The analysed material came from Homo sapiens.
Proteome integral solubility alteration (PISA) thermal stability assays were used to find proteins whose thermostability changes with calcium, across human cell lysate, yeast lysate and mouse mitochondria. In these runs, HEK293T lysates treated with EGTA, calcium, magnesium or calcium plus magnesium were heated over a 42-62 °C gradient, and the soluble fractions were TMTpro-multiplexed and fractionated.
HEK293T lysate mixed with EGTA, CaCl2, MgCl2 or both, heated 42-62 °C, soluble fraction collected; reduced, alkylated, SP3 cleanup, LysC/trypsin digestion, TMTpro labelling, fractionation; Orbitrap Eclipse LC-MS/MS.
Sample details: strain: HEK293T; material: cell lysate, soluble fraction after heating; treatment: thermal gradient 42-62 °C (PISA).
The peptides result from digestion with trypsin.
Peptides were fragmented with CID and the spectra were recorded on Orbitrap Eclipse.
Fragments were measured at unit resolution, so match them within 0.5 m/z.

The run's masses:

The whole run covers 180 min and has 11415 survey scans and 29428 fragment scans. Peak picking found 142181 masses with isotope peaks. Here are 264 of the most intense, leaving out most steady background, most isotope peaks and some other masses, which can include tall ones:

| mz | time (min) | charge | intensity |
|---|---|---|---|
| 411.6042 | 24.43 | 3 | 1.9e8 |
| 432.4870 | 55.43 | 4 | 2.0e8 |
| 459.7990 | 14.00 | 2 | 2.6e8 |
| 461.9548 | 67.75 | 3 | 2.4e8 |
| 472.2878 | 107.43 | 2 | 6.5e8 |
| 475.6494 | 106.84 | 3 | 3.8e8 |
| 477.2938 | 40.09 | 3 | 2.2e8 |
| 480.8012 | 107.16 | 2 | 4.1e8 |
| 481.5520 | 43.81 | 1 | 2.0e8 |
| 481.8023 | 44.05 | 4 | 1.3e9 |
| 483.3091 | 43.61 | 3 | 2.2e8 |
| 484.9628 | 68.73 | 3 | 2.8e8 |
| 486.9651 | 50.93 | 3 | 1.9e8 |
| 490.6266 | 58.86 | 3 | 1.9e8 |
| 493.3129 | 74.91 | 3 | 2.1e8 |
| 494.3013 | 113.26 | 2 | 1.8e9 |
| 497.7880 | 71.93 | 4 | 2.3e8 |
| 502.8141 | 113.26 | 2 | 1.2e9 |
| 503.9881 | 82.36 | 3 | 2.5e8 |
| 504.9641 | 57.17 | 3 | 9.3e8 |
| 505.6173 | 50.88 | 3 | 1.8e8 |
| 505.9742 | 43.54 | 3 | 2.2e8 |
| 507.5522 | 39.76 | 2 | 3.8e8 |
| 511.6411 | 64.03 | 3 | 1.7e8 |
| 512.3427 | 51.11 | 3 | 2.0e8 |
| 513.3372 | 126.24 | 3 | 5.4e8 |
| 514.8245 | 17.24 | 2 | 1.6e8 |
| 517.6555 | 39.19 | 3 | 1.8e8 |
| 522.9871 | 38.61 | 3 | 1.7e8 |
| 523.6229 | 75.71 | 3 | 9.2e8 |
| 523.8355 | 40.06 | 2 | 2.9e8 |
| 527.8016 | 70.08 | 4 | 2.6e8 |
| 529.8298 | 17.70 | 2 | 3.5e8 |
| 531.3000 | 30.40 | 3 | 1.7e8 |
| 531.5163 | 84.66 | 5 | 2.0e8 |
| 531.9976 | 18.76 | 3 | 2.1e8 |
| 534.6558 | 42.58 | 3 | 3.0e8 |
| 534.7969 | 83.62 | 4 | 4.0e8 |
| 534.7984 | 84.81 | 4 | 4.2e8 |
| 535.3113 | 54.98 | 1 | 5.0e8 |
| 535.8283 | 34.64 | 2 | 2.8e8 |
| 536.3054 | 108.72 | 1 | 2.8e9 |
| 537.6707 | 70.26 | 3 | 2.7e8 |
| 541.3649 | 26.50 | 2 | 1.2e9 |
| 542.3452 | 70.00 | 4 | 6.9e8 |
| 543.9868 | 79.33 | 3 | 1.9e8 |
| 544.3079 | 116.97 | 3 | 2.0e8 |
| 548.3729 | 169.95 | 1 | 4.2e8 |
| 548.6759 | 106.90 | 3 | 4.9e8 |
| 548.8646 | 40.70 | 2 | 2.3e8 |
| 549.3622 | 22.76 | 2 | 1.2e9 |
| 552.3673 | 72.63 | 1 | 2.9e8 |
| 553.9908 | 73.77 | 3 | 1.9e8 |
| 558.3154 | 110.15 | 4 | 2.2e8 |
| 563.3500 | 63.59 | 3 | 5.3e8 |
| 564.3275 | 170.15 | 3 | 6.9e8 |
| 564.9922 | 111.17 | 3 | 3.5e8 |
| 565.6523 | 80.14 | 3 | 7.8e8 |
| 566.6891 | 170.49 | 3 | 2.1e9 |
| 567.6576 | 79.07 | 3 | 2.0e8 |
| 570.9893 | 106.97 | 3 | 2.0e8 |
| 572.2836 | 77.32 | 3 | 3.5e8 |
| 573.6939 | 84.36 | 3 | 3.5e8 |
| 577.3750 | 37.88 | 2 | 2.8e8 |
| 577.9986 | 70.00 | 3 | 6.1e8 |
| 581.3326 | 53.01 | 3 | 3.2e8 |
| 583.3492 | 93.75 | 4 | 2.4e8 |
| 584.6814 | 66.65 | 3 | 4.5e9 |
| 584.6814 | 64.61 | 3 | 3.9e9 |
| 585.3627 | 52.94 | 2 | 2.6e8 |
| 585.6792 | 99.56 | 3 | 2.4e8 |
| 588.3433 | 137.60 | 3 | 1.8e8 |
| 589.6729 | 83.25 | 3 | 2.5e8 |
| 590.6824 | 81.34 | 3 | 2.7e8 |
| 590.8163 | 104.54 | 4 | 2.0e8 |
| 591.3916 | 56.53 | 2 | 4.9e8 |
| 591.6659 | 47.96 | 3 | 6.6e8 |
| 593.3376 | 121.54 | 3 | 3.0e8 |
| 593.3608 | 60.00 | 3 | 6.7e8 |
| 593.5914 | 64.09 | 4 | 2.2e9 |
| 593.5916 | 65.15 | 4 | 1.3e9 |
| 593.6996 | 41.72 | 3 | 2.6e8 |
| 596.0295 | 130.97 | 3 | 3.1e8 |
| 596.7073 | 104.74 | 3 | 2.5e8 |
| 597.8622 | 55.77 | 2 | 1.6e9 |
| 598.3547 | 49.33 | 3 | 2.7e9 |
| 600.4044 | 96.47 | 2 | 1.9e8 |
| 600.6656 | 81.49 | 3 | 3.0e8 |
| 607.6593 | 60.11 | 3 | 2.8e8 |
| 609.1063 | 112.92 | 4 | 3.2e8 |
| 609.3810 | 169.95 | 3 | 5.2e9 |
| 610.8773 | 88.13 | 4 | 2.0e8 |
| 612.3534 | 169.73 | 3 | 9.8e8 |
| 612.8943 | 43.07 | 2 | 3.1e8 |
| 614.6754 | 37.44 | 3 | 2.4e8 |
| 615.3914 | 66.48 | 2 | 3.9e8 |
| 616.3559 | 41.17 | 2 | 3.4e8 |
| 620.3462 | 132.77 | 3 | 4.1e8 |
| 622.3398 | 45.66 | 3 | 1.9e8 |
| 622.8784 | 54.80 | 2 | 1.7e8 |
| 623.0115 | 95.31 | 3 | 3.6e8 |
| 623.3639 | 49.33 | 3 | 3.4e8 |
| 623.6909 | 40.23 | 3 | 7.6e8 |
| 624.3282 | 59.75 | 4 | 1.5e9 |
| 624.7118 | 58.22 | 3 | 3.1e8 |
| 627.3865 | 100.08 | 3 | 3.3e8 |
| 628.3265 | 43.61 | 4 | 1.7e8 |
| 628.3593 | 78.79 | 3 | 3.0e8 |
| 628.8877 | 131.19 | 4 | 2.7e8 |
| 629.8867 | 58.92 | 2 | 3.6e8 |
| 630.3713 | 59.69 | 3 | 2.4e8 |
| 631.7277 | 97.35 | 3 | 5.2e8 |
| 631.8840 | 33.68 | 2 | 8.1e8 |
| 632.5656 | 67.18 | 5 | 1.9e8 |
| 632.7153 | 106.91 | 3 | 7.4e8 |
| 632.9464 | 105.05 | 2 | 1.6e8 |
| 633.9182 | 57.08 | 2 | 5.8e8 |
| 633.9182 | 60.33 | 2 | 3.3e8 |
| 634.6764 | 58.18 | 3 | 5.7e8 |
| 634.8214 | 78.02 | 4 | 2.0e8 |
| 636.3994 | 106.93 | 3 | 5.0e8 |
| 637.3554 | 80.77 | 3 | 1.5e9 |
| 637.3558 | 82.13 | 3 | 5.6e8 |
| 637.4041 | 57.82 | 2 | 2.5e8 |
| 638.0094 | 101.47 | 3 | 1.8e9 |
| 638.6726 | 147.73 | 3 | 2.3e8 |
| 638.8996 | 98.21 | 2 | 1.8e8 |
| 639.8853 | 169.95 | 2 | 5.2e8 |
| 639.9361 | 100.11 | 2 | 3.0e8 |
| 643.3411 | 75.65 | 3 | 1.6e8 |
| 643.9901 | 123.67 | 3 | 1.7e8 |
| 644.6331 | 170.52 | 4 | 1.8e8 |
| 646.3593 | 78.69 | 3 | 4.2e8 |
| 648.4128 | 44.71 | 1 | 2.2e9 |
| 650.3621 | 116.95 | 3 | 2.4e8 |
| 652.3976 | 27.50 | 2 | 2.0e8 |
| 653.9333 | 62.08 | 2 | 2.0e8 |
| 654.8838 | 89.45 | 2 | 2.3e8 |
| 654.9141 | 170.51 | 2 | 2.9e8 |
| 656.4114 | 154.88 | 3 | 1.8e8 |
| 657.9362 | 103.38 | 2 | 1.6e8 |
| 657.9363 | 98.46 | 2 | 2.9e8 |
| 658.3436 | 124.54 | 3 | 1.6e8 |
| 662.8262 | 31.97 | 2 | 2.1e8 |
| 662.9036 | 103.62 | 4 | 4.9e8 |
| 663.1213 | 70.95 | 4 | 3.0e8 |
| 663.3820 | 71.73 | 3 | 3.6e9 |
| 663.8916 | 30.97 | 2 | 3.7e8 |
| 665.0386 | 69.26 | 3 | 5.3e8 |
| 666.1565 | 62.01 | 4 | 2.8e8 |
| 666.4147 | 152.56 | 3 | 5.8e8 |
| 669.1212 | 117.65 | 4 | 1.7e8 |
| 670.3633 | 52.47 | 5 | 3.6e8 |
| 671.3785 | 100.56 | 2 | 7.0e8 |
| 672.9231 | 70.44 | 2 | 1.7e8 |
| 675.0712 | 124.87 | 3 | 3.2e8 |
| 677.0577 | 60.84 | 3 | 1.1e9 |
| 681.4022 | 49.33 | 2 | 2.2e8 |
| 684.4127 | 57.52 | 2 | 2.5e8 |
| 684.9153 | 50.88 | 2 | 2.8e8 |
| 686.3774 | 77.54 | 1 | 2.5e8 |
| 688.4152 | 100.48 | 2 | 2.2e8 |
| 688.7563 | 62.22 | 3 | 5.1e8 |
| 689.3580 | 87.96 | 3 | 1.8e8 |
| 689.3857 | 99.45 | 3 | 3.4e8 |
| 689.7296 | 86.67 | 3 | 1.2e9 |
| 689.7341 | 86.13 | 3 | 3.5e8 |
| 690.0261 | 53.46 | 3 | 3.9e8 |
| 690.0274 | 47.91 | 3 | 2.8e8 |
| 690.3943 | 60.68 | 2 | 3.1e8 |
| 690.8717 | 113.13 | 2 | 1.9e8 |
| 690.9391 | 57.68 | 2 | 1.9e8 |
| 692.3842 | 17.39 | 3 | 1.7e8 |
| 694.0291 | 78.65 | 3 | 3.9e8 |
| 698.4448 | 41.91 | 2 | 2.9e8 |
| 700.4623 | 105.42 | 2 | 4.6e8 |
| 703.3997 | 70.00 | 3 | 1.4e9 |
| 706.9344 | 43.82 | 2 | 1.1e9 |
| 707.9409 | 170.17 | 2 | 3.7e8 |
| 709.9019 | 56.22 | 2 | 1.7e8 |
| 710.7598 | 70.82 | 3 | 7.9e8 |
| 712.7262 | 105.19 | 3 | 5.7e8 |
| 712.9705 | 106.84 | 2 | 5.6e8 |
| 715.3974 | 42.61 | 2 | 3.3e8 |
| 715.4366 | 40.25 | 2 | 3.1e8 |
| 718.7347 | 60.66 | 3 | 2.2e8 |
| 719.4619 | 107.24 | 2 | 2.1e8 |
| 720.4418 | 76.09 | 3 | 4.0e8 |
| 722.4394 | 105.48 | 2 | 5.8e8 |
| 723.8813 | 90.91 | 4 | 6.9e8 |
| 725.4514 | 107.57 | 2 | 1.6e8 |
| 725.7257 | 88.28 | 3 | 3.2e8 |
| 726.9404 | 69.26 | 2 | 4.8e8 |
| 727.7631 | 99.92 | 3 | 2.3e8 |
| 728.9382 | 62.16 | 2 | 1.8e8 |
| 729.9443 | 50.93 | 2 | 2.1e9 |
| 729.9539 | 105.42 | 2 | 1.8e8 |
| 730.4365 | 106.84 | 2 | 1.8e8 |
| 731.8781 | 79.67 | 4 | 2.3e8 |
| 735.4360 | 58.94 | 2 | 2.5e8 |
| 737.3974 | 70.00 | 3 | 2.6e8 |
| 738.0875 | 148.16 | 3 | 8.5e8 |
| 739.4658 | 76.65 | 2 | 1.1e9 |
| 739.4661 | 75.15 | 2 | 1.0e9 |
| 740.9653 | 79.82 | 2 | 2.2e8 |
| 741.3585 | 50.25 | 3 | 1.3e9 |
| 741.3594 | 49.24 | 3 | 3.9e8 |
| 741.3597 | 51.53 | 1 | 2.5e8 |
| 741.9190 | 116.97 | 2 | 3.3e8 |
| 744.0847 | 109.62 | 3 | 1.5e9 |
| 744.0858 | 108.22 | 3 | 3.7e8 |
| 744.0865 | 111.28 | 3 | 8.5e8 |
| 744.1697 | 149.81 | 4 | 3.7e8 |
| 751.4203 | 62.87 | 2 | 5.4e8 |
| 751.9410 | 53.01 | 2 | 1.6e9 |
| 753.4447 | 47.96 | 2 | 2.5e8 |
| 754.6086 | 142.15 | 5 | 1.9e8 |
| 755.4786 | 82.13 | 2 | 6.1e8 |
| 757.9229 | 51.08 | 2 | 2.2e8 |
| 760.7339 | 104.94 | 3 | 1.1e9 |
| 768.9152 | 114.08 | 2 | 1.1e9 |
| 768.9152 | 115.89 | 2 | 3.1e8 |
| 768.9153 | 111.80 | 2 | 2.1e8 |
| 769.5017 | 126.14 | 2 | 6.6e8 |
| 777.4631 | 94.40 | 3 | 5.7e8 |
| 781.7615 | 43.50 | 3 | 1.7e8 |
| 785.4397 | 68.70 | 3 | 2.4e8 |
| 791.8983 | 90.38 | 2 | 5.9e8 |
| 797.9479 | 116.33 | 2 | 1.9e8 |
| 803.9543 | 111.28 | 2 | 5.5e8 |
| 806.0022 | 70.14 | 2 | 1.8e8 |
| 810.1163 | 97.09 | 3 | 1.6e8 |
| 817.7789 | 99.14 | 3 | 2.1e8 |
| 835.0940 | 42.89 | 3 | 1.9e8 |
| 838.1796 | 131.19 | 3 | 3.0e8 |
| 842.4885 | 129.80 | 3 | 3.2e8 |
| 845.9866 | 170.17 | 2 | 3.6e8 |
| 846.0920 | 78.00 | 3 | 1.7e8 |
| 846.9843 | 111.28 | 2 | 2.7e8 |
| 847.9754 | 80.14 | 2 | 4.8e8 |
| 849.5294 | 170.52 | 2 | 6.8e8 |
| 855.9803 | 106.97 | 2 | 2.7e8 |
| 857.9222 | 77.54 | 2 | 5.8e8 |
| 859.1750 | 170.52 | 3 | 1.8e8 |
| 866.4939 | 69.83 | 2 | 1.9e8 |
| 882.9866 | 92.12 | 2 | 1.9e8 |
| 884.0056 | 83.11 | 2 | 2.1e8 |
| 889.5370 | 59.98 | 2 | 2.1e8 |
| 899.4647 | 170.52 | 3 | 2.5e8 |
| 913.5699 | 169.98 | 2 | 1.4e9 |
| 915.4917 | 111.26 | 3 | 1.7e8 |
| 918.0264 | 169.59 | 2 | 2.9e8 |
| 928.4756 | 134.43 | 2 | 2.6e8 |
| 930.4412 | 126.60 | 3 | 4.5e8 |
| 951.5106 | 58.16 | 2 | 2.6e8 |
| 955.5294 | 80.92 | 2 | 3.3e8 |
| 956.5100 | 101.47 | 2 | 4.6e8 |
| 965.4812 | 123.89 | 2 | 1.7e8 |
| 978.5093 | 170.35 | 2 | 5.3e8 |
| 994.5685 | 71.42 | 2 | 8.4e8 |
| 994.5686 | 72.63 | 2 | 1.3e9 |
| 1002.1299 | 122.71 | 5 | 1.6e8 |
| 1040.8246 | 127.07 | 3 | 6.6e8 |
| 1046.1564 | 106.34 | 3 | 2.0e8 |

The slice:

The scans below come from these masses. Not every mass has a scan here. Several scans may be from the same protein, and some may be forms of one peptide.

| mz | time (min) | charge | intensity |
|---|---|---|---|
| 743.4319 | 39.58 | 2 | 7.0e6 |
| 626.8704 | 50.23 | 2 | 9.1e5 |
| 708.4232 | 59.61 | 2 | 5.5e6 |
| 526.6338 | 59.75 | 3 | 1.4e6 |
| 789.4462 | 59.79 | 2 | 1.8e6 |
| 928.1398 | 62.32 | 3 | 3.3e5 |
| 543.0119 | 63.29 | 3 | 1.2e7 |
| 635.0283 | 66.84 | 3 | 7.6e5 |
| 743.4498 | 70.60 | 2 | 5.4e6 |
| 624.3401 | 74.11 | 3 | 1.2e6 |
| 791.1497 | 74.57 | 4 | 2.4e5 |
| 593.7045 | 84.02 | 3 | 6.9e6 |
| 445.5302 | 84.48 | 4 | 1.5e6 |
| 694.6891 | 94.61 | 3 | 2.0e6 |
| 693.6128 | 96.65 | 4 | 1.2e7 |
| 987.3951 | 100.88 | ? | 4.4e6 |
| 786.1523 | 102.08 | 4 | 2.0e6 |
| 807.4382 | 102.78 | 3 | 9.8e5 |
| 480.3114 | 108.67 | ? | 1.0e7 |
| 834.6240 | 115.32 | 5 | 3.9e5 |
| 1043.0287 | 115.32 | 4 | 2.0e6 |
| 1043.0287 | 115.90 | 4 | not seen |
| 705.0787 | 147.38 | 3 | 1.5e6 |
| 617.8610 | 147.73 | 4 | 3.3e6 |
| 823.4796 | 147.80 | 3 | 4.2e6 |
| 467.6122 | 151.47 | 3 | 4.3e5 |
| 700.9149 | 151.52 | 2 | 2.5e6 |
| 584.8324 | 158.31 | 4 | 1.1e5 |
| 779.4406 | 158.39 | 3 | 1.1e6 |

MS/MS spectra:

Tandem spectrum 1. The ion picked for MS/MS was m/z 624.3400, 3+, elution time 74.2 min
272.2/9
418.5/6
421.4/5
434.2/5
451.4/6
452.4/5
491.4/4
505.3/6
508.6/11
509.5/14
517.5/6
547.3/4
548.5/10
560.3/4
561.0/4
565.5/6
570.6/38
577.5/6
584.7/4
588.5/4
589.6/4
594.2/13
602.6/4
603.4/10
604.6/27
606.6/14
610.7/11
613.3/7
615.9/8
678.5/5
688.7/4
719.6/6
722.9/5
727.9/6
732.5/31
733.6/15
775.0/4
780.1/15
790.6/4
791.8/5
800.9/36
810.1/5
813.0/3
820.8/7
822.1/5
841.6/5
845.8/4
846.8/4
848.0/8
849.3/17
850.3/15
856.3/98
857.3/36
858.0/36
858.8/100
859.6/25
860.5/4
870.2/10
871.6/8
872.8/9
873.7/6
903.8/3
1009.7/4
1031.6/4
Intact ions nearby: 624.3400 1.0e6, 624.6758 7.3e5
Ions assigned: 272.2 [y2], 418.5 [b1], 565.5 [y4], 570.6 [y9²⁺], 603.4 [b3], 678.5 [y5], 732.5 [b4], 733.6 [b4 iso1], 800.9 [b11²⁺], 849.3 [b12²⁺ or y7-NH3]
Ranking: {"[+304.2071]-LGQELC[+57.0215]GMLHRPR": "99%"}
From: Protein flightless-1 homolog (FLII, Q13045)

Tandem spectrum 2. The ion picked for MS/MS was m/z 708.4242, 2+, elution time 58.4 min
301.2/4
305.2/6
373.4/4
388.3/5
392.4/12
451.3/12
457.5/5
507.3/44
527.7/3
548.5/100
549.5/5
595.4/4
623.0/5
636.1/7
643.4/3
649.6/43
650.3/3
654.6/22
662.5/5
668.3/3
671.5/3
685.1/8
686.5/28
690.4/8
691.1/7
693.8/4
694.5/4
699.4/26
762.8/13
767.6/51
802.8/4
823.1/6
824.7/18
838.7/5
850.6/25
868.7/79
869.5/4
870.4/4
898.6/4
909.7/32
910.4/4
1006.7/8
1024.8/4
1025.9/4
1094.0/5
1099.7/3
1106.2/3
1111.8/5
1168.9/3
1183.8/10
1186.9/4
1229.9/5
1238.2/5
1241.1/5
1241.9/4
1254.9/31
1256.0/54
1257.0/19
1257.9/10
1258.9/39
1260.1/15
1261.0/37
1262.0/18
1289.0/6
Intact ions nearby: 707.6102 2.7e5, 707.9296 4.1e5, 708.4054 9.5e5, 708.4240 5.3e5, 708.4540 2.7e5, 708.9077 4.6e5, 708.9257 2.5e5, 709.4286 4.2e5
Ions assigned: 392.4 [b1], 451.3 [y1], 507.3 [b2], 548.5 [y2], 549.5 [y2 iso1], 649.6 [y3], 654.6 [b3], 699.4 [precursor-H2O²⁺], 762.8 [y4], 767.6 [b4], 850.6 [b5-H2O], 868.7 [b5], 869.5 [b5 iso1], 909.7 [y5], 1006.7 [y6-H2O], 1024.8 [y6]
Ranking: {"[+304.2071]-SDFLTPK[+304.2071]": "99%"}
From: DNA/RNA-binding protein KIN17 (KIN, O60870)

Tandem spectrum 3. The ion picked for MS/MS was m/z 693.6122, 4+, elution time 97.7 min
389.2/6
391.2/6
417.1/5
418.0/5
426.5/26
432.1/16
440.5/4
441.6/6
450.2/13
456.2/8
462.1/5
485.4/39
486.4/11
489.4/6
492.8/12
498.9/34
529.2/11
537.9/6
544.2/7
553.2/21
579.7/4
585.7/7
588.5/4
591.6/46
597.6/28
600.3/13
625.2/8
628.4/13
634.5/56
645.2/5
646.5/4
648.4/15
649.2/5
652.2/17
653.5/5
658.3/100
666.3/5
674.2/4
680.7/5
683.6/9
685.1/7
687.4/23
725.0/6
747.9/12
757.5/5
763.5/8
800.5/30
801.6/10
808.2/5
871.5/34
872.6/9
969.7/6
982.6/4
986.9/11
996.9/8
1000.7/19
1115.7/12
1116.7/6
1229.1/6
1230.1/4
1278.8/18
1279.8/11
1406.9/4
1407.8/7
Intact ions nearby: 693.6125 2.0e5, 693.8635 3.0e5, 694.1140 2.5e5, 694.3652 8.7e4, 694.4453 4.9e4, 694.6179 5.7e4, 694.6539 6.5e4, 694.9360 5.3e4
Ions assigned: 485.4 [y3], 486.4 [y3 iso1], 529.2 [b4²⁺], 553.2 [b9³⁺], 591.6 [b10³⁺], 597.6 [b5²⁺], 600.3 [y4], 634.5 [b11³⁺], 648.4 [b6²⁺], 658.3 [b12³⁺], 683.6 [b7²⁺], 687.4 [y5], 747.9 [b8²⁺], 800.5 [y6], 801.6 [y6 iso1], 871.5 [y7], 872.6 [y7 iso1], 986.9 [b12²⁺], 1000.7 [y8], 1115.7 [y9], 1116.7 [y9 iso1], 1278.8 [y10], 1279.8 [y10 iso1], 1406.9 [y11]
Ranking: {"[+304.2071]-K[+304.2071]AFTHTAQYDEAISDYFR": "99%"}
From: Bifunctional purine biosynthesis protein ATIC (ATIC, P31939)

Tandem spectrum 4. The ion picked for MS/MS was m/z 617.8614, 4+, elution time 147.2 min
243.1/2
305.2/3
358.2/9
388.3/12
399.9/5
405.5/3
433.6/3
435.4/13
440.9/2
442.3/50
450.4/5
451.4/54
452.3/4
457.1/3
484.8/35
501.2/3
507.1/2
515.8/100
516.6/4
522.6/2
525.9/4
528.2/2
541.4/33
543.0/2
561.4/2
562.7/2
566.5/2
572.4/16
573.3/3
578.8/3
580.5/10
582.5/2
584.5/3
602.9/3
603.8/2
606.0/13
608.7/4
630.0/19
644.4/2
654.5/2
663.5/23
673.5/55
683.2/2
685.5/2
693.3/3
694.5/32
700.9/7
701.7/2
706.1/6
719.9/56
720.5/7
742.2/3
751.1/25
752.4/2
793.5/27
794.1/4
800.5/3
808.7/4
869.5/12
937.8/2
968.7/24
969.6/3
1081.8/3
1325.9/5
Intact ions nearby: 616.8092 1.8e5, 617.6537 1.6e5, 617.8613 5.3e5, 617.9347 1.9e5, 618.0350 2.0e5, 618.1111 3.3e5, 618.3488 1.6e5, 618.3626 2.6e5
Ions assigned: 435.4 [b5²⁺], 442.3 [y2²⁺], 451.4 [y1], 452.3 [y1 iso1], 484.8 [b6²⁺], 515.8 [y3²⁺], 541.4 [b7²⁺], 572.4 [y4²⁺], 606.0 [b8²⁺], 630.0 [y5²⁺], 654.5 [b9-H2O²⁺], 663.5 [b9²⁺], 694.5 [y6²⁺], 719.9 [b10²⁺], 751.1 [y7²⁺], 793.5 [b11²⁺], 800.5 [y8²⁺], 869.5 [b5], 968.7 [b6], 969.6 [b6 iso1], 1081.8 [b7], 1325.9 [b9]
Ranking: {"[+304.2071]-SYQDAVLEDIFK[+304.2071]K[+304.2071]": "99%"}
From: Peptidyl-prolyl cis-trans isomerase FKBP7 (FKBP7, Q9Y680)

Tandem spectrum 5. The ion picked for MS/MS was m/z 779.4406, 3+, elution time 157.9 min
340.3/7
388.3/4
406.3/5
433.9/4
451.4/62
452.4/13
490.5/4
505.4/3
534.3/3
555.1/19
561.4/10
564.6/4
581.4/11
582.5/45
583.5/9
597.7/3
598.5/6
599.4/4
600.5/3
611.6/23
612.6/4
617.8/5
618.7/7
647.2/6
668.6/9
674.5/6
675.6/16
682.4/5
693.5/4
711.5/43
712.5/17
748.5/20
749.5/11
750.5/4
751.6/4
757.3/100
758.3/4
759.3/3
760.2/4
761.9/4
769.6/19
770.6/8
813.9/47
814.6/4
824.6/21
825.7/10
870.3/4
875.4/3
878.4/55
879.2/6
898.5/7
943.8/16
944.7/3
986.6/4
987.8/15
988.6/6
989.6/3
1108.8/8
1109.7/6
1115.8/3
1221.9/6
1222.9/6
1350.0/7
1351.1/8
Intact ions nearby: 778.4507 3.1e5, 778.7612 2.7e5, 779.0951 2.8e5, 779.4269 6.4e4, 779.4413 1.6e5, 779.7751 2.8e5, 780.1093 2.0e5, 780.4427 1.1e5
Ions assigned: 451.4 [y1], 452.4 [y1 iso1], 505.4 [b2], 555.1 [b7²⁺], 582.5 [y2], 583.5 [y2 iso1], 611.6 [b8²⁺], 668.6 [b3], 675.6 [b9²⁺], 693.5 [y3-H2O], 711.5 [y3], 712.5 [y3 iso1], 757.3 [b10²⁺], 769.6 [b4], 770.6 [b4 iso1], 813.9 [b11²⁺], 824.6 [y4], 825.7 [y4 iso1], 878.4 [b12²⁺], 943.8 [b13²⁺], 987.8 [y5], 988.6 [y5 iso1], 1108.8 [b7], 1109.7 [b7 iso1], 1115.8 [y6], 1221.9 [b8], 1350.0 [b9]
Ranking: {"[+304.2071]-SIYTPLELQYIEMK[+304.2071]": "99%"}
From: DNA mismatch repair protein Msh3 (MSH3, P20585)

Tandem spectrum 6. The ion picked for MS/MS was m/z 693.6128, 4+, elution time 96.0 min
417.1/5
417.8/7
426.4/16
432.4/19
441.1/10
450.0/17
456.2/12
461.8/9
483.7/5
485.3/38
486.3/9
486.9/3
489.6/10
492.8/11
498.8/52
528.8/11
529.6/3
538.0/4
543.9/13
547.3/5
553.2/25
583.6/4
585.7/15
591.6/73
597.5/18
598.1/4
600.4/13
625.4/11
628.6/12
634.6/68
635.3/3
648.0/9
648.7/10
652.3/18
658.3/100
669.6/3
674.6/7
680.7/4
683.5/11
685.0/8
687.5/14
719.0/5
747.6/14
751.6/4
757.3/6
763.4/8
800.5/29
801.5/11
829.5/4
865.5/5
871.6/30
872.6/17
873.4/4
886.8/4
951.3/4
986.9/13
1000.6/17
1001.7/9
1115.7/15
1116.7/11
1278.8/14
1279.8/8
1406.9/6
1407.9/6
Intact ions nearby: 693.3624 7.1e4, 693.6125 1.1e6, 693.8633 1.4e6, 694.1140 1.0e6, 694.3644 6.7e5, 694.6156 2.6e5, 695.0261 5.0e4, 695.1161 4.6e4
Same precursor as scan 3, but 2 min earlier. Recurring here: scan 3's y4, y5, y6, y7, y8, y9, y10 and y11.
Ions assigned: 485.3 [y3], 486.3 [y3 iso1], 553.2 [b9³⁺], 591.6 [b10³⁺], 597.5 [b5²⁺], 600.4 [y4], 634.6 [b11³⁺], 648.0 [b6²⁺], 658.3 [b12³⁺], 683.5 [b7²⁺], 687.5 [y5], 747.6 [b8²⁺], 763.4 [b15³⁺], 800.5 [y6], 801.5 [y6 iso1], 871.6 [y7], 872.6 [y7 iso1], 886.8 [b10²⁺], 951.3 [b11²⁺], 986.9 [b12²⁺], 1000.6 [y8], 1001.7 [y8 iso1], 1115.7 [y9], 1116.7 [y9 iso1], 1278.8 [y10], 1279.8 [y10 iso1], 1406.9 [y11], 1407.9 [y11 iso1]
Ranking: {"[+304.2071]-K[+304.2071]AFTHTAQYDEAISDYFR": "99%"}
From: Bifunctional purine biosynthesis protein ATIC (ATIC, P31939)

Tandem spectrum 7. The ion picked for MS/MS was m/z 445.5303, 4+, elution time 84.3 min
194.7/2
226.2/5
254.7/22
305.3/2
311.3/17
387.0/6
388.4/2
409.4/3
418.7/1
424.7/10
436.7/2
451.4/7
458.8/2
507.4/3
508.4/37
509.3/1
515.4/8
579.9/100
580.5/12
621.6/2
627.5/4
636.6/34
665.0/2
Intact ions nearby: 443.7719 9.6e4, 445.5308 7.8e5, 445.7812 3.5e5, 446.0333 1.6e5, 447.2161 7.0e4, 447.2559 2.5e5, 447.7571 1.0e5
Ions assigned: 226.2 [y1²⁺], 254.7 [y2²⁺], 311.3 [y3²⁺], 451.4 [y1], 458.8 [b6²⁺], 508.4 [y2], 509.3 [y2 iso1], 515.4 [b7²⁺], 579.9 [b8²⁺], 627.5 [b9-H2O²⁺], 636.6 [b9²⁺]
Ranking: {"[+304.2071]-VADRLGLELGK[+304.2071]": "99%"}
From: Ribose-phosphate pyrophosphokinase 2 (PRPS2, P11908)

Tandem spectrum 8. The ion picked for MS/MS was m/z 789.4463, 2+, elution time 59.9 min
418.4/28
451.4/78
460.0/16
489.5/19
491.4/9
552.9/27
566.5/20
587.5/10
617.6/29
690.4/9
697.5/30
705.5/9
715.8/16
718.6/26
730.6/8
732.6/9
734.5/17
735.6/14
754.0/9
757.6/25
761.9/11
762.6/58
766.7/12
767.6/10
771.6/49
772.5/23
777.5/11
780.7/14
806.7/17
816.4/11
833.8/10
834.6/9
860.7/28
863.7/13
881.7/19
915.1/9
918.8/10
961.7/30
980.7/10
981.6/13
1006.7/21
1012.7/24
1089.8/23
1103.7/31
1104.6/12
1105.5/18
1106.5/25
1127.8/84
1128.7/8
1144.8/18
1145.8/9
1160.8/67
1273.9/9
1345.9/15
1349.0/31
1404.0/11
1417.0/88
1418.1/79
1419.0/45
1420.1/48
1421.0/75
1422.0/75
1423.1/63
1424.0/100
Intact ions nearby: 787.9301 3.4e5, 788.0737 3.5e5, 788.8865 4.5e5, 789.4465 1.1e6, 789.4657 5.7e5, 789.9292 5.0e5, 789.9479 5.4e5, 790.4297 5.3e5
Ions assigned: 418.4 [b1], 451.4 [y1], 489.5 [b2], 566.5 [y2], 617.6 [b3], 697.5 [y3], 718.6 [b4], 780.7 [precursor-H2O²⁺], 860.7 [y4], 863.7 [b5-H2O], 881.7 [b5], 961.7 [y5], 1012.7 [b6], 1089.8 [y6], 1127.8 [b7], 1128.7 [b7 iso1], 1160.8 [y7]
Ranking: {"[+304.2071]-LAQTYMDK[+304.2071]": "99%"}
From: Amyloid protein-binding protein 2 (APPBP2, Q92624)

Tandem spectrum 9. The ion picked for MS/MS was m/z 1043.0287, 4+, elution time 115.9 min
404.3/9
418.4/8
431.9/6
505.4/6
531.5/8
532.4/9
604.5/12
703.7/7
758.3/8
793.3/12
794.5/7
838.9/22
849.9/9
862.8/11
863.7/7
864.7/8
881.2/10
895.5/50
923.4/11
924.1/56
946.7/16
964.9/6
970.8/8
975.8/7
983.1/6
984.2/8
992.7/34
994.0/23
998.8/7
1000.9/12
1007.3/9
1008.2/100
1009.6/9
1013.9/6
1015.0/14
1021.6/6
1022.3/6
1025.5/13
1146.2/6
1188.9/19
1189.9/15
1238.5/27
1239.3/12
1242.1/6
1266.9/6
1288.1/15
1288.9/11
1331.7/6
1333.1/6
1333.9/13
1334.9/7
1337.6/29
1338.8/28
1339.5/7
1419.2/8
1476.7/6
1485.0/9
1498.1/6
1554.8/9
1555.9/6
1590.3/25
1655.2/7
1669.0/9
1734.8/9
Ions assigned: 404.3 [b1], 431.9 [y7²⁺], 505.4 [b2], 604.5 [b3], 703.7 [b4], 862.8 [y7], 992.7 [b6], 1188.9 [y18²⁺], 1238.5 [y19²⁺], 1288.1 [y20²⁺], 1333.9 [b9], 1334.9 [b9 iso1], 1337.6 [y21²⁺ or b21²⁺], 1419.2 [y22²⁺]
Ranking: {"[+304.2071]-VTVVC[+57.0215]EPEDYVVVSTEMQSSESK[+304.2071]DTSLETRR": "99%"}
From: Bifunctional purine biosynthesis protein ATIC (ATIC, P31939)

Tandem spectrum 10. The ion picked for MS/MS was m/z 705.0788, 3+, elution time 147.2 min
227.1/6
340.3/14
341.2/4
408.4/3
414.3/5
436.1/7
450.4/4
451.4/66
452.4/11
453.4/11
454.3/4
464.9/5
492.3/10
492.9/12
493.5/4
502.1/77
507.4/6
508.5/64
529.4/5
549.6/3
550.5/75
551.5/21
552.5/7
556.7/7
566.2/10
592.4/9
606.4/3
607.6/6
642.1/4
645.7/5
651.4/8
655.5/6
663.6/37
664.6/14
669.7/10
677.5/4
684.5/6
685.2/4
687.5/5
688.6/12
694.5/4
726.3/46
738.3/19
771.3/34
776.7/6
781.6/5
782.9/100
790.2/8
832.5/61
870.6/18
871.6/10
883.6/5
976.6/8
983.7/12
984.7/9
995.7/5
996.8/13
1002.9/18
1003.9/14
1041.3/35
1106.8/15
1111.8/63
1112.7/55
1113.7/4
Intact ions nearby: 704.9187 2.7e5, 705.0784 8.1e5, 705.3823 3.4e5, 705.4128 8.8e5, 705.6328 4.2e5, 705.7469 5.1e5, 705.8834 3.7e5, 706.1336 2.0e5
Ions assigned: 451.4 [y1], 452.4 [y1 iso1], 453.4 [y5²⁺], 502.1 [y6²⁺], 550.5 [y2], 551.5 [y2 iso1], 566.2 [y7²⁺], 645.7 [y3-H2O], 663.6 [y3], 664.6 [y3 iso1], 669.7 [b8²⁺], 684.5 [b3], 726.3 [b9²⁺], 776.7 [y4], 782.9 [b10²⁺], 870.6 [b4], 871.6 [b4 iso1], 983.7 [b5], 984.7 [b5 iso1], 1002.9 [y6], 1003.9 [y6 iso1], 1111.8 [b6], 1112.7 [b6 iso1]
Ranking: {"[+304.2071]-TDYWLQPEIIVK[+304.2071]": "99%"}
From: DNA/RNA-binding protein KIN17 (KIN, O60870)

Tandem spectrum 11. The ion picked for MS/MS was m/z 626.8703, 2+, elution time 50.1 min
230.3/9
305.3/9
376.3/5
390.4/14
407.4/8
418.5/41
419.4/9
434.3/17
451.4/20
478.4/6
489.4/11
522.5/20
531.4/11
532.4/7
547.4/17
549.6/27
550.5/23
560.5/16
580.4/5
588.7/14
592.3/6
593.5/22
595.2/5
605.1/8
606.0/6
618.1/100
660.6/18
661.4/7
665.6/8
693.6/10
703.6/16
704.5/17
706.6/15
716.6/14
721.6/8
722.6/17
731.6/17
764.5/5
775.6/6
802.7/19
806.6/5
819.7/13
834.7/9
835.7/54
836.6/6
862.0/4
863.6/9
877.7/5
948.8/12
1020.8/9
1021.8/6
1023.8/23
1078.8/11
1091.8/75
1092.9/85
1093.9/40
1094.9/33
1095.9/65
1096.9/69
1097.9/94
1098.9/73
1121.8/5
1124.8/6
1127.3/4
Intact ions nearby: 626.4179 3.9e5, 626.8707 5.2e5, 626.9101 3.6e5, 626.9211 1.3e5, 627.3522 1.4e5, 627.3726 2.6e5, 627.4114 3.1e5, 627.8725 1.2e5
Ions assigned: 390.4 [a1 or y3], 418.5 [b1 or y7²⁺], 489.4 [b2], 560.5 [a3], 618.1 [precursor-H2O²⁺], 716.6 [b4], 764.5 [y6], 835.7 [y7], 836.6 [y7 iso1], 863.6 [b5], 1078.8 [b7]
Ranking: {"[+304.2071]-LAVQFTNR": "98%"}
From: FAST kinase domain-containing protein 5, mitochondrial (FASTKD5, Q7L8L6)

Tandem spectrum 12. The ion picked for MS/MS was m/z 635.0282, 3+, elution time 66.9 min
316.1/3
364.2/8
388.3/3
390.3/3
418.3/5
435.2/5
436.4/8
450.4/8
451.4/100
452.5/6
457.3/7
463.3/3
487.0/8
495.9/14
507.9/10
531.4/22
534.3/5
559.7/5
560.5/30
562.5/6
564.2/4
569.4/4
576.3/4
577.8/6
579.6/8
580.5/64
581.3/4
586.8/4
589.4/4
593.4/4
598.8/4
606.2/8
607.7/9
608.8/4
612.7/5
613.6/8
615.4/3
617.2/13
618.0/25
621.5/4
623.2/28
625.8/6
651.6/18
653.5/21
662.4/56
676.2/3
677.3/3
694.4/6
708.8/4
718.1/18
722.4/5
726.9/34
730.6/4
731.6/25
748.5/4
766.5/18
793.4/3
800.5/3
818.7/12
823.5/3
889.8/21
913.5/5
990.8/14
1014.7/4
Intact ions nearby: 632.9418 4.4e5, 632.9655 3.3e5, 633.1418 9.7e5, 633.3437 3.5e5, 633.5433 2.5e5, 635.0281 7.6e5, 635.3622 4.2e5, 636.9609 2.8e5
Ions assigned: 436.4 [b6-H2O²⁺], 451.4 [y1], 452.5 [y1 iso1], 487.0 [b7-H2O²⁺], 495.9 [b7²⁺], 507.9 [y6²⁺], 531.4 [b2], 560.5 [b8-H2O²⁺], 562.5 [y2-H2O], 569.4 [b8²⁺], 580.5 [y2], 618.0 [b9-H2O²⁺], 651.6 [y3], 653.5 [b10-H2O²⁺], 662.4 [b10²⁺], 718.1 [b11-H2O²⁺], 726.9 [b11²⁺], 731.6 [b4], 748.5 [y4-H2O], 766.5 [y4], 818.7 [b5], 889.8 [b6], 913.5 [y5], 990.8 [b7], 1014.7 [y6]
Ranking: {"[+304.2071]-LIVTSATM[+15.9949]DAEK[+304.2071]": "99%"}
From: Pre-mRNA-splicing factor ATP-dependent RNA helicase PRP16 (DHX38, Q92620)

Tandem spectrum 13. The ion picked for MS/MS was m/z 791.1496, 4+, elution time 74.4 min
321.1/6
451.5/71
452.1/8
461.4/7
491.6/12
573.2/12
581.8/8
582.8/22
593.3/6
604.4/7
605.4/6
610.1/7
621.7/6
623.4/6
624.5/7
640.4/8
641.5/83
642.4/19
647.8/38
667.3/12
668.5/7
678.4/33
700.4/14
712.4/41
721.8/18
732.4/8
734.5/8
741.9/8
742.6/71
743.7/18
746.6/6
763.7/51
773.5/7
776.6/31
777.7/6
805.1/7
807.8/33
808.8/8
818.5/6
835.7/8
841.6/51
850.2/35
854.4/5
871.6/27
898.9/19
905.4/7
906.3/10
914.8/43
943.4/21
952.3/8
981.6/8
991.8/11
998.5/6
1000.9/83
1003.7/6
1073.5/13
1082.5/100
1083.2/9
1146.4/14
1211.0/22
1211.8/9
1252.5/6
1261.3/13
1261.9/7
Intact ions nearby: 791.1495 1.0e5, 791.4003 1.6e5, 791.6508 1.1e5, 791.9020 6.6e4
Ions assigned: 451.5 [y1], 491.6 [b2 or y5-H2O²⁺], 582.8 [b5²⁺], 604.4 [b3], 623.4 [y2-H2O], 624.5 [y2-NH3], 641.5 [y2], 642.4 [y2 iso1], 647.8 [b6²⁺], 712.4 [b7²⁺], 732.4 [y9²⁺ or b4], 742.6 [y3], 743.7 [y3 iso1], 776.6 [b8²⁺], 850.2 [b9²⁺], 871.6 [y4], 914.8 [b10²⁺], 943.4 [b11²⁺], 981.6 [y5-H2O], 991.8 [b12-H2O²⁺], 1000.9 [b12²⁺], 1073.5 [b13-H2O²⁺ or b13-NH3²⁺], 1082.5 [b13²⁺], 1146.4 [b14²⁺], 1211.0 [b15²⁺], 1261.3 [b16²⁺]
Ranking: {"[+304.2071]-DALQK[+304.2071]EEEM[+15.9949]EGDYQETW[+3.9949]K[+304.2071]": "90%"}
From: Elongin-A (ELOA, Q14241)

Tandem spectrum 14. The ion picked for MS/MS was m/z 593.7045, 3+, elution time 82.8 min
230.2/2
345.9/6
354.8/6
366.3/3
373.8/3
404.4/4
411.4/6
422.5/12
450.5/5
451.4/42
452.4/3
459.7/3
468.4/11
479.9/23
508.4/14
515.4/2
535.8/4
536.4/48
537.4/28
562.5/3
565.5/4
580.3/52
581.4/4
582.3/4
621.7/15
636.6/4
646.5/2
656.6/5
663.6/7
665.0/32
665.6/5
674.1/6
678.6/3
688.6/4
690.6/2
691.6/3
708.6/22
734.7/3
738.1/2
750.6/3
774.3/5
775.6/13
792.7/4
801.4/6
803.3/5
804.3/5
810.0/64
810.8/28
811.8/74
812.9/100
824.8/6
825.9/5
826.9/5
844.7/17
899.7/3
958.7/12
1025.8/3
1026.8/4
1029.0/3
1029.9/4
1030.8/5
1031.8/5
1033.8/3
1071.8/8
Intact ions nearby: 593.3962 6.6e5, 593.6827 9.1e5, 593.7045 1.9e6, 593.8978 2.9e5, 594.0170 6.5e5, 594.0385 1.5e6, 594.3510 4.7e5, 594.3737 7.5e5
The same neutral mass as scan 7, at another charge, but 2 min earlier. The peaks in common include that scan's b7²⁺, b8²⁺, b9²⁺, y1 and y2.
Ions assigned: 404.4 [b1], 451.4 [y1], 452.4 [y1 iso1], 508.4 [y2], 515.4 [b7²⁺], 562.5 [a3], 580.3 [b8²⁺], 621.7 [y3], 636.6 [b9²⁺], 665.0 [b10²⁺], 688.6 [y10²⁺], 750.6 [y4], 1029.9 [b7], 1033.8 [y7]
Ranking: {"[+304.2071]-VADRLGLELGK[+304.2071]": "95%"}
From: Ribose-phosphate pyrophosphokinase 2 (PRPS2, P11908)

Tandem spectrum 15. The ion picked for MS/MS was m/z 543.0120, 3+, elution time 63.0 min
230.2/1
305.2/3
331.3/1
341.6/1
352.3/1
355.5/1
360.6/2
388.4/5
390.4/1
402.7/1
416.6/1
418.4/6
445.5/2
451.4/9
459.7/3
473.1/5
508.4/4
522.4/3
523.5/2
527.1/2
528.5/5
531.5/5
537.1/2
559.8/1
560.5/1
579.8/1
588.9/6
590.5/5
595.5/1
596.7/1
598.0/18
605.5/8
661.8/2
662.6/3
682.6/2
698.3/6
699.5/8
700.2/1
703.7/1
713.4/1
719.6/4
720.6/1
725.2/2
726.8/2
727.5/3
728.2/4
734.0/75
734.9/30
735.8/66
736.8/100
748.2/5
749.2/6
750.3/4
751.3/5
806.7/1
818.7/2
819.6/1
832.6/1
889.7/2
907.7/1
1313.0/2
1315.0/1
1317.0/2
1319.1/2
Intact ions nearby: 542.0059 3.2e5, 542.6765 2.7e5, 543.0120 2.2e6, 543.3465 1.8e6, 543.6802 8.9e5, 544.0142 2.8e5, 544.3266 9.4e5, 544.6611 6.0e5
Ions assigned: 418.4 [b1], 451.4 [y1], 531.5 [b2], 537.1 [precursor-H2O³⁺], 588.9 [b8²⁺], 590.5 [y2-NH3], 605.5 [y8²⁺], 662.6 [b3], 719.6 [b4]
Ranking: {"[+304.2071]-ILMGSTLRK[+304.2071]": "90%"}
From: cAMP-dependent protein kinase type I-beta regulatory subunit (PRKAR1B, P31321) (or a close relative)

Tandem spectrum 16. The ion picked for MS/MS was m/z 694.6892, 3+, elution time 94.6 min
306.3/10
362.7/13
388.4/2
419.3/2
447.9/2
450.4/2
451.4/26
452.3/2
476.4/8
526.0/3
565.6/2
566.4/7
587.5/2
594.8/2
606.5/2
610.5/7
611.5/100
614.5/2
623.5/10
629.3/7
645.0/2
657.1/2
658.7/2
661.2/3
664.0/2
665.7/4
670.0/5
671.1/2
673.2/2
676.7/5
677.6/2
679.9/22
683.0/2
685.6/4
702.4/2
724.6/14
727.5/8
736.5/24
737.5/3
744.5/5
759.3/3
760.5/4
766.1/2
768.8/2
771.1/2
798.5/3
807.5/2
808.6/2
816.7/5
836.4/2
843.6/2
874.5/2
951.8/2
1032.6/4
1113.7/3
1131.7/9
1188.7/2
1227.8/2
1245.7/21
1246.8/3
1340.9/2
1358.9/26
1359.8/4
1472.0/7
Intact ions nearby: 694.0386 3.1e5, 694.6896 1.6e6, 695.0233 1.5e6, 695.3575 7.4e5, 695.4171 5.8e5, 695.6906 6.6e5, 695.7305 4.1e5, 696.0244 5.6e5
Ions assigned: 306.3 [y2²⁺], 362.7 [y3²⁺], 451.4 [y1], 452.3 [y1 iso1], 476.4 [y6²⁺], 526.0 [y7²⁺], 566.4 [b10²⁺], 611.5 [y2], 614.5 [b12-H2O²⁺], 623.5 [b12²⁺], 670.0 [y9²⁺], 679.9 [b13²⁺], 724.6 [y3], 736.5 [b14²⁺], 744.5 [b7], 816.7 [b15²⁺], 1032.6 [b9], 1113.7 [b10-H2O], 1131.7 [b10], 1188.7 [b11], 1245.7 [b12], 1246.8 [b12 iso1], 1358.9 [b13], 1359.8 [b13 iso1], 1472.0 [b14]
Ranking: {"LEGTDLDC[+57.0215]QVGGLIC[+57.0215]K[+304.2071]": "99%"}
From: Pre-mRNA-splicing factor ATP-dependent RNA helicase PRP16 (DHX38, Q92620)

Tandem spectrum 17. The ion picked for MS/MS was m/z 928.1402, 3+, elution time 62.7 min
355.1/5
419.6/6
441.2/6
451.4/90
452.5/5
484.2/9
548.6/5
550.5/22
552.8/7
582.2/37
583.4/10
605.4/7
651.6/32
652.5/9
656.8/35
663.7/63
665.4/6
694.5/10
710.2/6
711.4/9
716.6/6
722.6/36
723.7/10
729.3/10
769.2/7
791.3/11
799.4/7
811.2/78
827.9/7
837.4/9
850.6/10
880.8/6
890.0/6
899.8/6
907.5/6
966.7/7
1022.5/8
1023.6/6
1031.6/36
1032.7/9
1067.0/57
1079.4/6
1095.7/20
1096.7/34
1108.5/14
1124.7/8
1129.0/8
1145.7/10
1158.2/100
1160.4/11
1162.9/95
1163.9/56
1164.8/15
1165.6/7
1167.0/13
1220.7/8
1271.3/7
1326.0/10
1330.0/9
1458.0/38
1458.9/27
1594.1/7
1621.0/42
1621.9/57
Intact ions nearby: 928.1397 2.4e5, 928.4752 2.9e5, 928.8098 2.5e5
Ions assigned: 451.4 [y1], 452.5 [y1 iso1], 484.2 [b7²⁺], 550.5 [y2], 582.2 [y8²⁺], 605.4 [b4-H2O], 651.6 [y3], 652.5 [y3 iso1], 656.8 [b10-H2O²⁺], 663.7 [y9²⁺], 665.4 [b10²⁺], 694.5 [a5], 722.6 [y4], 723.7 [y4 iso1], 729.3 [b11²⁺], 811.2 [b12²⁺], 837.4 [b6], 850.6 [y5], 966.7 [b7], 1095.7 [b8], 1145.7 [y8-NH3], 1162.9 [y8], 1163.9 [y8 iso1], 1167.0 [b19²⁺], 1326.0 [y9], 1458.0 [b11], 1458.9 [b11 iso1], 1621.0 [b12]
Ranking: {"[+304.2071]-GSSSVDEESFQYPSQQATVK[+304.2071]": "99%"}
From: HMG domain-containing protein 4 (HMGXB4, Q9UGU5)

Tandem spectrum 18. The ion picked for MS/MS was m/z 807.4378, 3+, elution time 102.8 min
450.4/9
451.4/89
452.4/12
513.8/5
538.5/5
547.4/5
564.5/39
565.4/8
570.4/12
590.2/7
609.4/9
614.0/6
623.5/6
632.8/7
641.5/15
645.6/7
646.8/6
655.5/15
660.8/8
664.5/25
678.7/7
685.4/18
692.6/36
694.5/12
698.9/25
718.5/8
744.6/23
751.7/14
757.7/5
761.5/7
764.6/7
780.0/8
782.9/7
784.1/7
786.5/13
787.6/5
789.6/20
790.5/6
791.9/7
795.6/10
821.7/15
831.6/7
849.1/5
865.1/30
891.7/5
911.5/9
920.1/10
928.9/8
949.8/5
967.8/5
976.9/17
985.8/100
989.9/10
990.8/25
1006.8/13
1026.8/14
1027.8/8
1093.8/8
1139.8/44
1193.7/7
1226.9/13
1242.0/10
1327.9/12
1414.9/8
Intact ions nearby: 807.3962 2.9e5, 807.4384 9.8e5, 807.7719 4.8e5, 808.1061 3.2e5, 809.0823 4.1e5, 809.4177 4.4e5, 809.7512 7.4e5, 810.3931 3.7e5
Ions assigned: 451.4 [y1], 564.5 [y2], 614.0 [b8²⁺], 641.5 [y9²⁺], 655.5 [b9-H2O²⁺], 664.5 [b3 or b9²⁺], 692.6 [y3], 751.7 [b4], 821.7 [y4], 865.1 [b13²⁺], 928.9 [y14²⁺], 949.8 [y5], 976.9 [b15-H2O²⁺ or y15-NH3²⁺], 1006.8 [y6], 1093.8 [y7], 1139.8 [b7], 1226.9 [b8], 1327.9 [b9], 1414.9 [b10]
Ranking: {"[+304.2071]-FLVSC[+57.0215]DISTSGQEQIK[+304.2071]": "99%"}
From: Synergin gamma (SYNRG, Q9UMZ2)

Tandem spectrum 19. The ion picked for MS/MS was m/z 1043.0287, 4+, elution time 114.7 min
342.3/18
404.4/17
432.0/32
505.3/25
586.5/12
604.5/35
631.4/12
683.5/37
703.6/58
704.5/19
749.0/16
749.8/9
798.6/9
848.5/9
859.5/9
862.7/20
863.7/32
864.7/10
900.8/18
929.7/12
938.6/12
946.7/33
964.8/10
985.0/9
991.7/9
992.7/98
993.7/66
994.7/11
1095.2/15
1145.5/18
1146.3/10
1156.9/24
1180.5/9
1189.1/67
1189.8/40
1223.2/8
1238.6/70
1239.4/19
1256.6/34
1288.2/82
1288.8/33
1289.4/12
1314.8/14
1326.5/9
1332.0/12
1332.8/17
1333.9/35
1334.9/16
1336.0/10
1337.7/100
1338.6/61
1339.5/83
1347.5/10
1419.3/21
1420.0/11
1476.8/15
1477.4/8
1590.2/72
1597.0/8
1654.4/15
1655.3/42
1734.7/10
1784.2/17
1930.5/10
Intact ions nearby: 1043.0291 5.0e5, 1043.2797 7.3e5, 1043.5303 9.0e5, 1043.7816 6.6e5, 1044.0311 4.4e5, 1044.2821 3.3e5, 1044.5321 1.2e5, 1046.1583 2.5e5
Same precursor as scan 9. Shared peaks include that scan's b2, b3, b4, b6, b9, y7, y18²⁺ and y19²⁺.
Ions assigned: 404.4 [b1], 505.3 [b2], 586.5 [b3-H2O], 604.5 [b3], 703.6 [b4], 704.5 [b4 iso1], 749.0 [y10²⁺ or b10²⁺], 798.6 [b11²⁺], 862.7 [y7], 863.7 [b5], 864.7 [b5 iso1], 900.8 [y13²⁺], 964.8 [y14²⁺ or a6], 991.7 [b15²⁺], 992.7 [b6], 993.7 [b6 iso1], 1145.5 [y17²⁺], 1189.1 [y18²⁺], 1238.6 [y19²⁺], 1332.8 [b30³⁺], 1333.9 [b9], 1334.9 [b9 iso1], 1597.0 [b23²⁺]
Ranking: {"[+304.2071]-VTVVC[+57.0215]EPEDYVVVSTEMQSSESK[+304.2071]DTSLETRR": "99%"}
From: Bifunctional purine biosynthesis protein ATIC (ATIC, P31939)

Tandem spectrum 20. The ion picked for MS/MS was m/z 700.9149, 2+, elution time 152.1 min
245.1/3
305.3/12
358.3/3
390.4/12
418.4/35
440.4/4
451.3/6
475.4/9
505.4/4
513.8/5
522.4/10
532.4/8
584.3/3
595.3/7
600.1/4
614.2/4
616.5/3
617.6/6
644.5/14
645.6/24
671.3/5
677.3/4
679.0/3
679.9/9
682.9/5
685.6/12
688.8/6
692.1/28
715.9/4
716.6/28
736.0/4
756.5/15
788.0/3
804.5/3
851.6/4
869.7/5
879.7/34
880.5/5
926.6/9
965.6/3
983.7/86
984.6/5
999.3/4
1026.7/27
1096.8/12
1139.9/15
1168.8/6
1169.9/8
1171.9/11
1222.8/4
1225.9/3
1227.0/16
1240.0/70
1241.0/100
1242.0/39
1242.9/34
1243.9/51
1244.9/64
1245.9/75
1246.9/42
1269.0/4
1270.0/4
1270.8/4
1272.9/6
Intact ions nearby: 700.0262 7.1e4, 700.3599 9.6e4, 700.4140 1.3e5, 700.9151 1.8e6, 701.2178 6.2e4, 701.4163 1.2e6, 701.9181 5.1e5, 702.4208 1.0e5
Ions assigned: 358.3 [y3-NH3], 390.4 [a1], 418.4 [b1], 475.4 [b2], 505.4 [y4-NH3], 522.4 [y4], 532.4 [b3], 617.6 [a4], 645.6 [b4], 685.6 [y5], 692.1 [precursor-H2O²⁺], 716.6 [b5], 756.5 [y6], 869.7 [y7], 879.7 [b6], 880.5 [b6 iso1], 926.6 [y8], 965.6 [y9-H2O], 983.7 [y9], 984.6 [y9 iso1], 1026.7 [b7], 1139.9 [b8], 1227.0 [b9]
Ranking: {"[+304.2071]-LGGIAYFLSR": "99%"}
From: ATP-dependent DNA/RNA helicase DHX36 (DHX36, Q9H2U1)

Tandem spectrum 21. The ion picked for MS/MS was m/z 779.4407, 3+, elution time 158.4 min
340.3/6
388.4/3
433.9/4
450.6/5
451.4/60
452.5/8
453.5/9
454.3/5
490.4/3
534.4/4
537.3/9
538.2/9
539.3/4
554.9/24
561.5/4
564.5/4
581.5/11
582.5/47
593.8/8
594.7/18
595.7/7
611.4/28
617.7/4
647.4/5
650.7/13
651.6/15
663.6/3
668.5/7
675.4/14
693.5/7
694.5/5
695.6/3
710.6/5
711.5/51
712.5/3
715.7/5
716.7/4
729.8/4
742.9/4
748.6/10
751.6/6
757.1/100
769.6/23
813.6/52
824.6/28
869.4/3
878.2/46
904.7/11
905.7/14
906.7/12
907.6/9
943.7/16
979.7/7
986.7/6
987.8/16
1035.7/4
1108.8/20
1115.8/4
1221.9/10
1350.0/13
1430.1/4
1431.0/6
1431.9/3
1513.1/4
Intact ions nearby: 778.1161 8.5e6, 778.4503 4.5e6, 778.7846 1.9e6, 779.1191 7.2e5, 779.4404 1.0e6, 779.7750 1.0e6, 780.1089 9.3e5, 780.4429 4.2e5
The same precursor as scan 5 and at about the same time. Recurring here: that scan's b12²⁺, b13²⁺, y1, y2, y3, y4, y5 and y6.
Ions assigned: 451.4 [y1], 452.5 [y1 iso1], 554.9 [b7²⁺], 564.5 [y2-H2O], 582.5 [y2], 611.4 [b8²⁺], 668.5 [b3], 675.4 [b9²⁺], 693.5 [y3-H2O], 711.5 [y3], 712.5 [y3 iso1], 751.6 [b4-H2O], 757.1 [b10²⁺], 769.6 [b4], 813.6 [b11²⁺], 824.6 [y4], 869.4 [b12-H2O²⁺], 878.2 [b12²⁺], 943.7 [b13²⁺], 979.7 [b6], 987.8 [y5], 1108.8 [b7], 1115.8 [y6], 1221.9 [b8], 1350.0 [b9], 1513.1 [b10]
Ranking: {"[+304.2071]-SIYTPLELQYIEMK[+304.2071]": "99%"}
From: DNA mismatch repair protein Msh3 (MSH3, P20585)

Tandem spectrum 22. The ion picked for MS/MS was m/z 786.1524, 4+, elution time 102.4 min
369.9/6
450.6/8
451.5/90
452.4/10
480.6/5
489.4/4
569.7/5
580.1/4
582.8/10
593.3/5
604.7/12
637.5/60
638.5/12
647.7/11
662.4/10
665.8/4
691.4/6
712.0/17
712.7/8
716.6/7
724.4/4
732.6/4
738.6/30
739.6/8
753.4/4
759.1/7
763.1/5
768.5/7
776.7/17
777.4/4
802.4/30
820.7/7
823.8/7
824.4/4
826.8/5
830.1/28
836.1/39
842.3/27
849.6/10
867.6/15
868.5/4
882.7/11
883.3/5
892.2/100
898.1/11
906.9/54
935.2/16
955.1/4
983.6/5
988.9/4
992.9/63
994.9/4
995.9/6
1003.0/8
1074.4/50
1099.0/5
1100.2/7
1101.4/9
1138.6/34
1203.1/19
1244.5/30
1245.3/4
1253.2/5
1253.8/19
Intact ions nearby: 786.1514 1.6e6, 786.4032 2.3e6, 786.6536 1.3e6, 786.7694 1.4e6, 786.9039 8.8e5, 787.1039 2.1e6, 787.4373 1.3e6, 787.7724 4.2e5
Compared with scan 13, the neutral mass is about 19.99 Da lighter. The peaks in common include scan 13's b5²⁺, b6²⁺, b7²⁺, b8²⁺ and y1.
Ions assigned: 369.9 [y3²⁺], 451.5 [y1], 452.4 [y1 iso1], 580.1 [y6²⁺], 582.8 [b5²⁺], 637.5 [y2], 638.5 [y2 iso1], 647.7 [b6²⁺], 712.0 [b7²⁺], 732.6 [b4], 738.6 [y3], 739.6 [y3 iso1], 776.7 [b8²⁺], 842.3 [b9²⁺], 849.6 [y4-H2O], 867.6 [y4], 868.5 [y4 iso1], 906.9 [b10²⁺], 935.2 [b11²⁺], 983.6 [b12-H2O²⁺], 992.9 [b12²⁺], 1074.4 [b13²⁺], 1203.1 [b15²⁺], 1253.2 [b16²⁺]
Ranking: {"[+304.2071]-DALQK[+304.2071]EEEMEGDYQETWK[+304.2071]": "99%"}
From: Elongin-A (ELOA, Q14241)

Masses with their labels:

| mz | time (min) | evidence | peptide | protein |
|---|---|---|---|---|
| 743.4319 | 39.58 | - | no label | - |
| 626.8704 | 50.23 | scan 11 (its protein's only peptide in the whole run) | [+304.2071]-LAVQFTNR | FASTKD5 (rests on one peptide) |
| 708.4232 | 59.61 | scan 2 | [+304.2071]-SDFLTPK[+304.2071] | KIN |
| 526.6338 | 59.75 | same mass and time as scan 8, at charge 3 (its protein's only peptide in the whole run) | [+304.2071]-LAQTYMDK[+304.2071] | APPBP2 (rests on one peptide) |
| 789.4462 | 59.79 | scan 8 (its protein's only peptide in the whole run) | [+304.2071]-LAQTYMDK[+304.2071] | APPBP2 (rests on one peptide) |
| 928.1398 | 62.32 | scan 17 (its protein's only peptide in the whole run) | [+304.2071]-GSSSVDEESFQYPSQQATVK[+304.2071] | HMGXB4 (rests on one peptide) |
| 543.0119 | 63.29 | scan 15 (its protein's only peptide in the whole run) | [+304.2071]-ILMGSTLRK[+304.2071] | PRKAR1B (or a close relative) (rests on one peptide) |
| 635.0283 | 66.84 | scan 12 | [+304.2071]-LIVTSATM[+15.9949]DAEK[+304.2071] | DHX38 |
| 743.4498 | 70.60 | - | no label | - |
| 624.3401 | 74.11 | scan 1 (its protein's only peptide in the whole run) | [+304.2071]-LGQELC[+57.0215]GMLHRPR | FLII (rests on one peptide) |
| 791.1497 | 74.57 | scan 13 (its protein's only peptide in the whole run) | [+304.2071]-DALQK[+304.2071]EEEM[+15.9949]EGDYQETW[+3.9949]K[+304.2071] | ELOA (rests on one peptide) |
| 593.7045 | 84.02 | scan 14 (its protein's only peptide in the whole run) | [+304.2071]-VADRLGLELGK[+304.2071] | PRPS2 (rests on one peptide) |
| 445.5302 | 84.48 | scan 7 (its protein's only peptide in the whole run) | [+304.2071]-VADRLGLELGK[+304.2071] | PRPS2 (rests on one peptide) |
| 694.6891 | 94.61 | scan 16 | LEGTDLDC[+57.0215]QVGGLIC[+57.0215]K[+304.2071] | DHX38 |
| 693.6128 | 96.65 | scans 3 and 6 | [+304.2071]-K[+304.2071]AFTHTAQYDEAISDYFR | ATIC |
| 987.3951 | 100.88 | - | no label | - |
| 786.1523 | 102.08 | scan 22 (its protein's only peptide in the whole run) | [+304.2071]-DALQK[+304.2071]EEEMEGDYQETWK[+304.2071] | ELOA (rests on one peptide) |
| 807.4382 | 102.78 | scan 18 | [+304.2071]-FLVSC[+57.0215]DISTSGQEQIK[+304.2071] | SYNRG |
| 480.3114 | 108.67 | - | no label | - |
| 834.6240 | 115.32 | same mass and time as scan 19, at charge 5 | [+304.2071]-VTVVC[+57.0215]EPEDYVVVSTEMQSSESK[+304.2071]DTSLETRR | ATIC |
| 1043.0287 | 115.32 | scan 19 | [+304.2071]-VTVVC[+57.0215]EPEDYVVVSTEMQSSESK[+304.2071]DTSLETRR | ATIC |
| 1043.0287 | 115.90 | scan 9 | [+304.2071]-VTVVC[+57.0215]EPEDYVVVSTEMQSSESK[+304.2071]DTSLETRR | ATIC |
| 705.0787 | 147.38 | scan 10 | [+304.2071]-TDYWLQPEIIVK[+304.2071] | KIN |
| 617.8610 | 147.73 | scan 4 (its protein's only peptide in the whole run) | [+304.2071]-SYQDAVLEDIFK[+304.2071]K[+304.2071] | FKBP7 (rests on one peptide) |
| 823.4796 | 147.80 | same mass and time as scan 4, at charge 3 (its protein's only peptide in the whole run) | [+304.2071]-SYQDAVLEDIFK[+304.2071]K[+304.2071] | FKBP7 (rests on one peptide) |
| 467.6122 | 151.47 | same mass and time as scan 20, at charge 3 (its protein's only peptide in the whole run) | [+304.2071]-LGGIAYFLSR | DHX36 (rests on one peptide) |
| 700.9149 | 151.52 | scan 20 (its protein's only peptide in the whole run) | [+304.2071]-LGGIAYFLSR | DHX36 (rests on one peptide) |
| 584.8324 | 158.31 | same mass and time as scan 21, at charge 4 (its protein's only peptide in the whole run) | [+304.2071]-SIYTPLELQYIEMK[+304.2071] | MSH3 (rests on one peptide) |
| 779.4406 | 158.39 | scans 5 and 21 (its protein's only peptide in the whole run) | [+304.2071]-SIYTPLELQYIEMK[+304.2071] | MSH3 (rests on one peptide) |

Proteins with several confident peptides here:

- Scans 2 and 10: 2 peptides of DNA/RNA-binding protein KIN17 (KIN, O60870). These scans cover residues 4-10 and 277-288 of its 393 residues.
- Scans 3, 6, 9 and 19: 2 peptides of Bifunctional purine biosynthesis protein ATIC (ATIC, P31939). These scans cover residues 142-172 and 177-194 of its 592 residues.
- Scans 12 and 16: 2 peptides of Pre-mRNA-splicing factor ATP-dependent RNA helicase PRP16 (DHX38, Q92620). These scans cover residues 13-28 and 680-691 of its 1227 residues.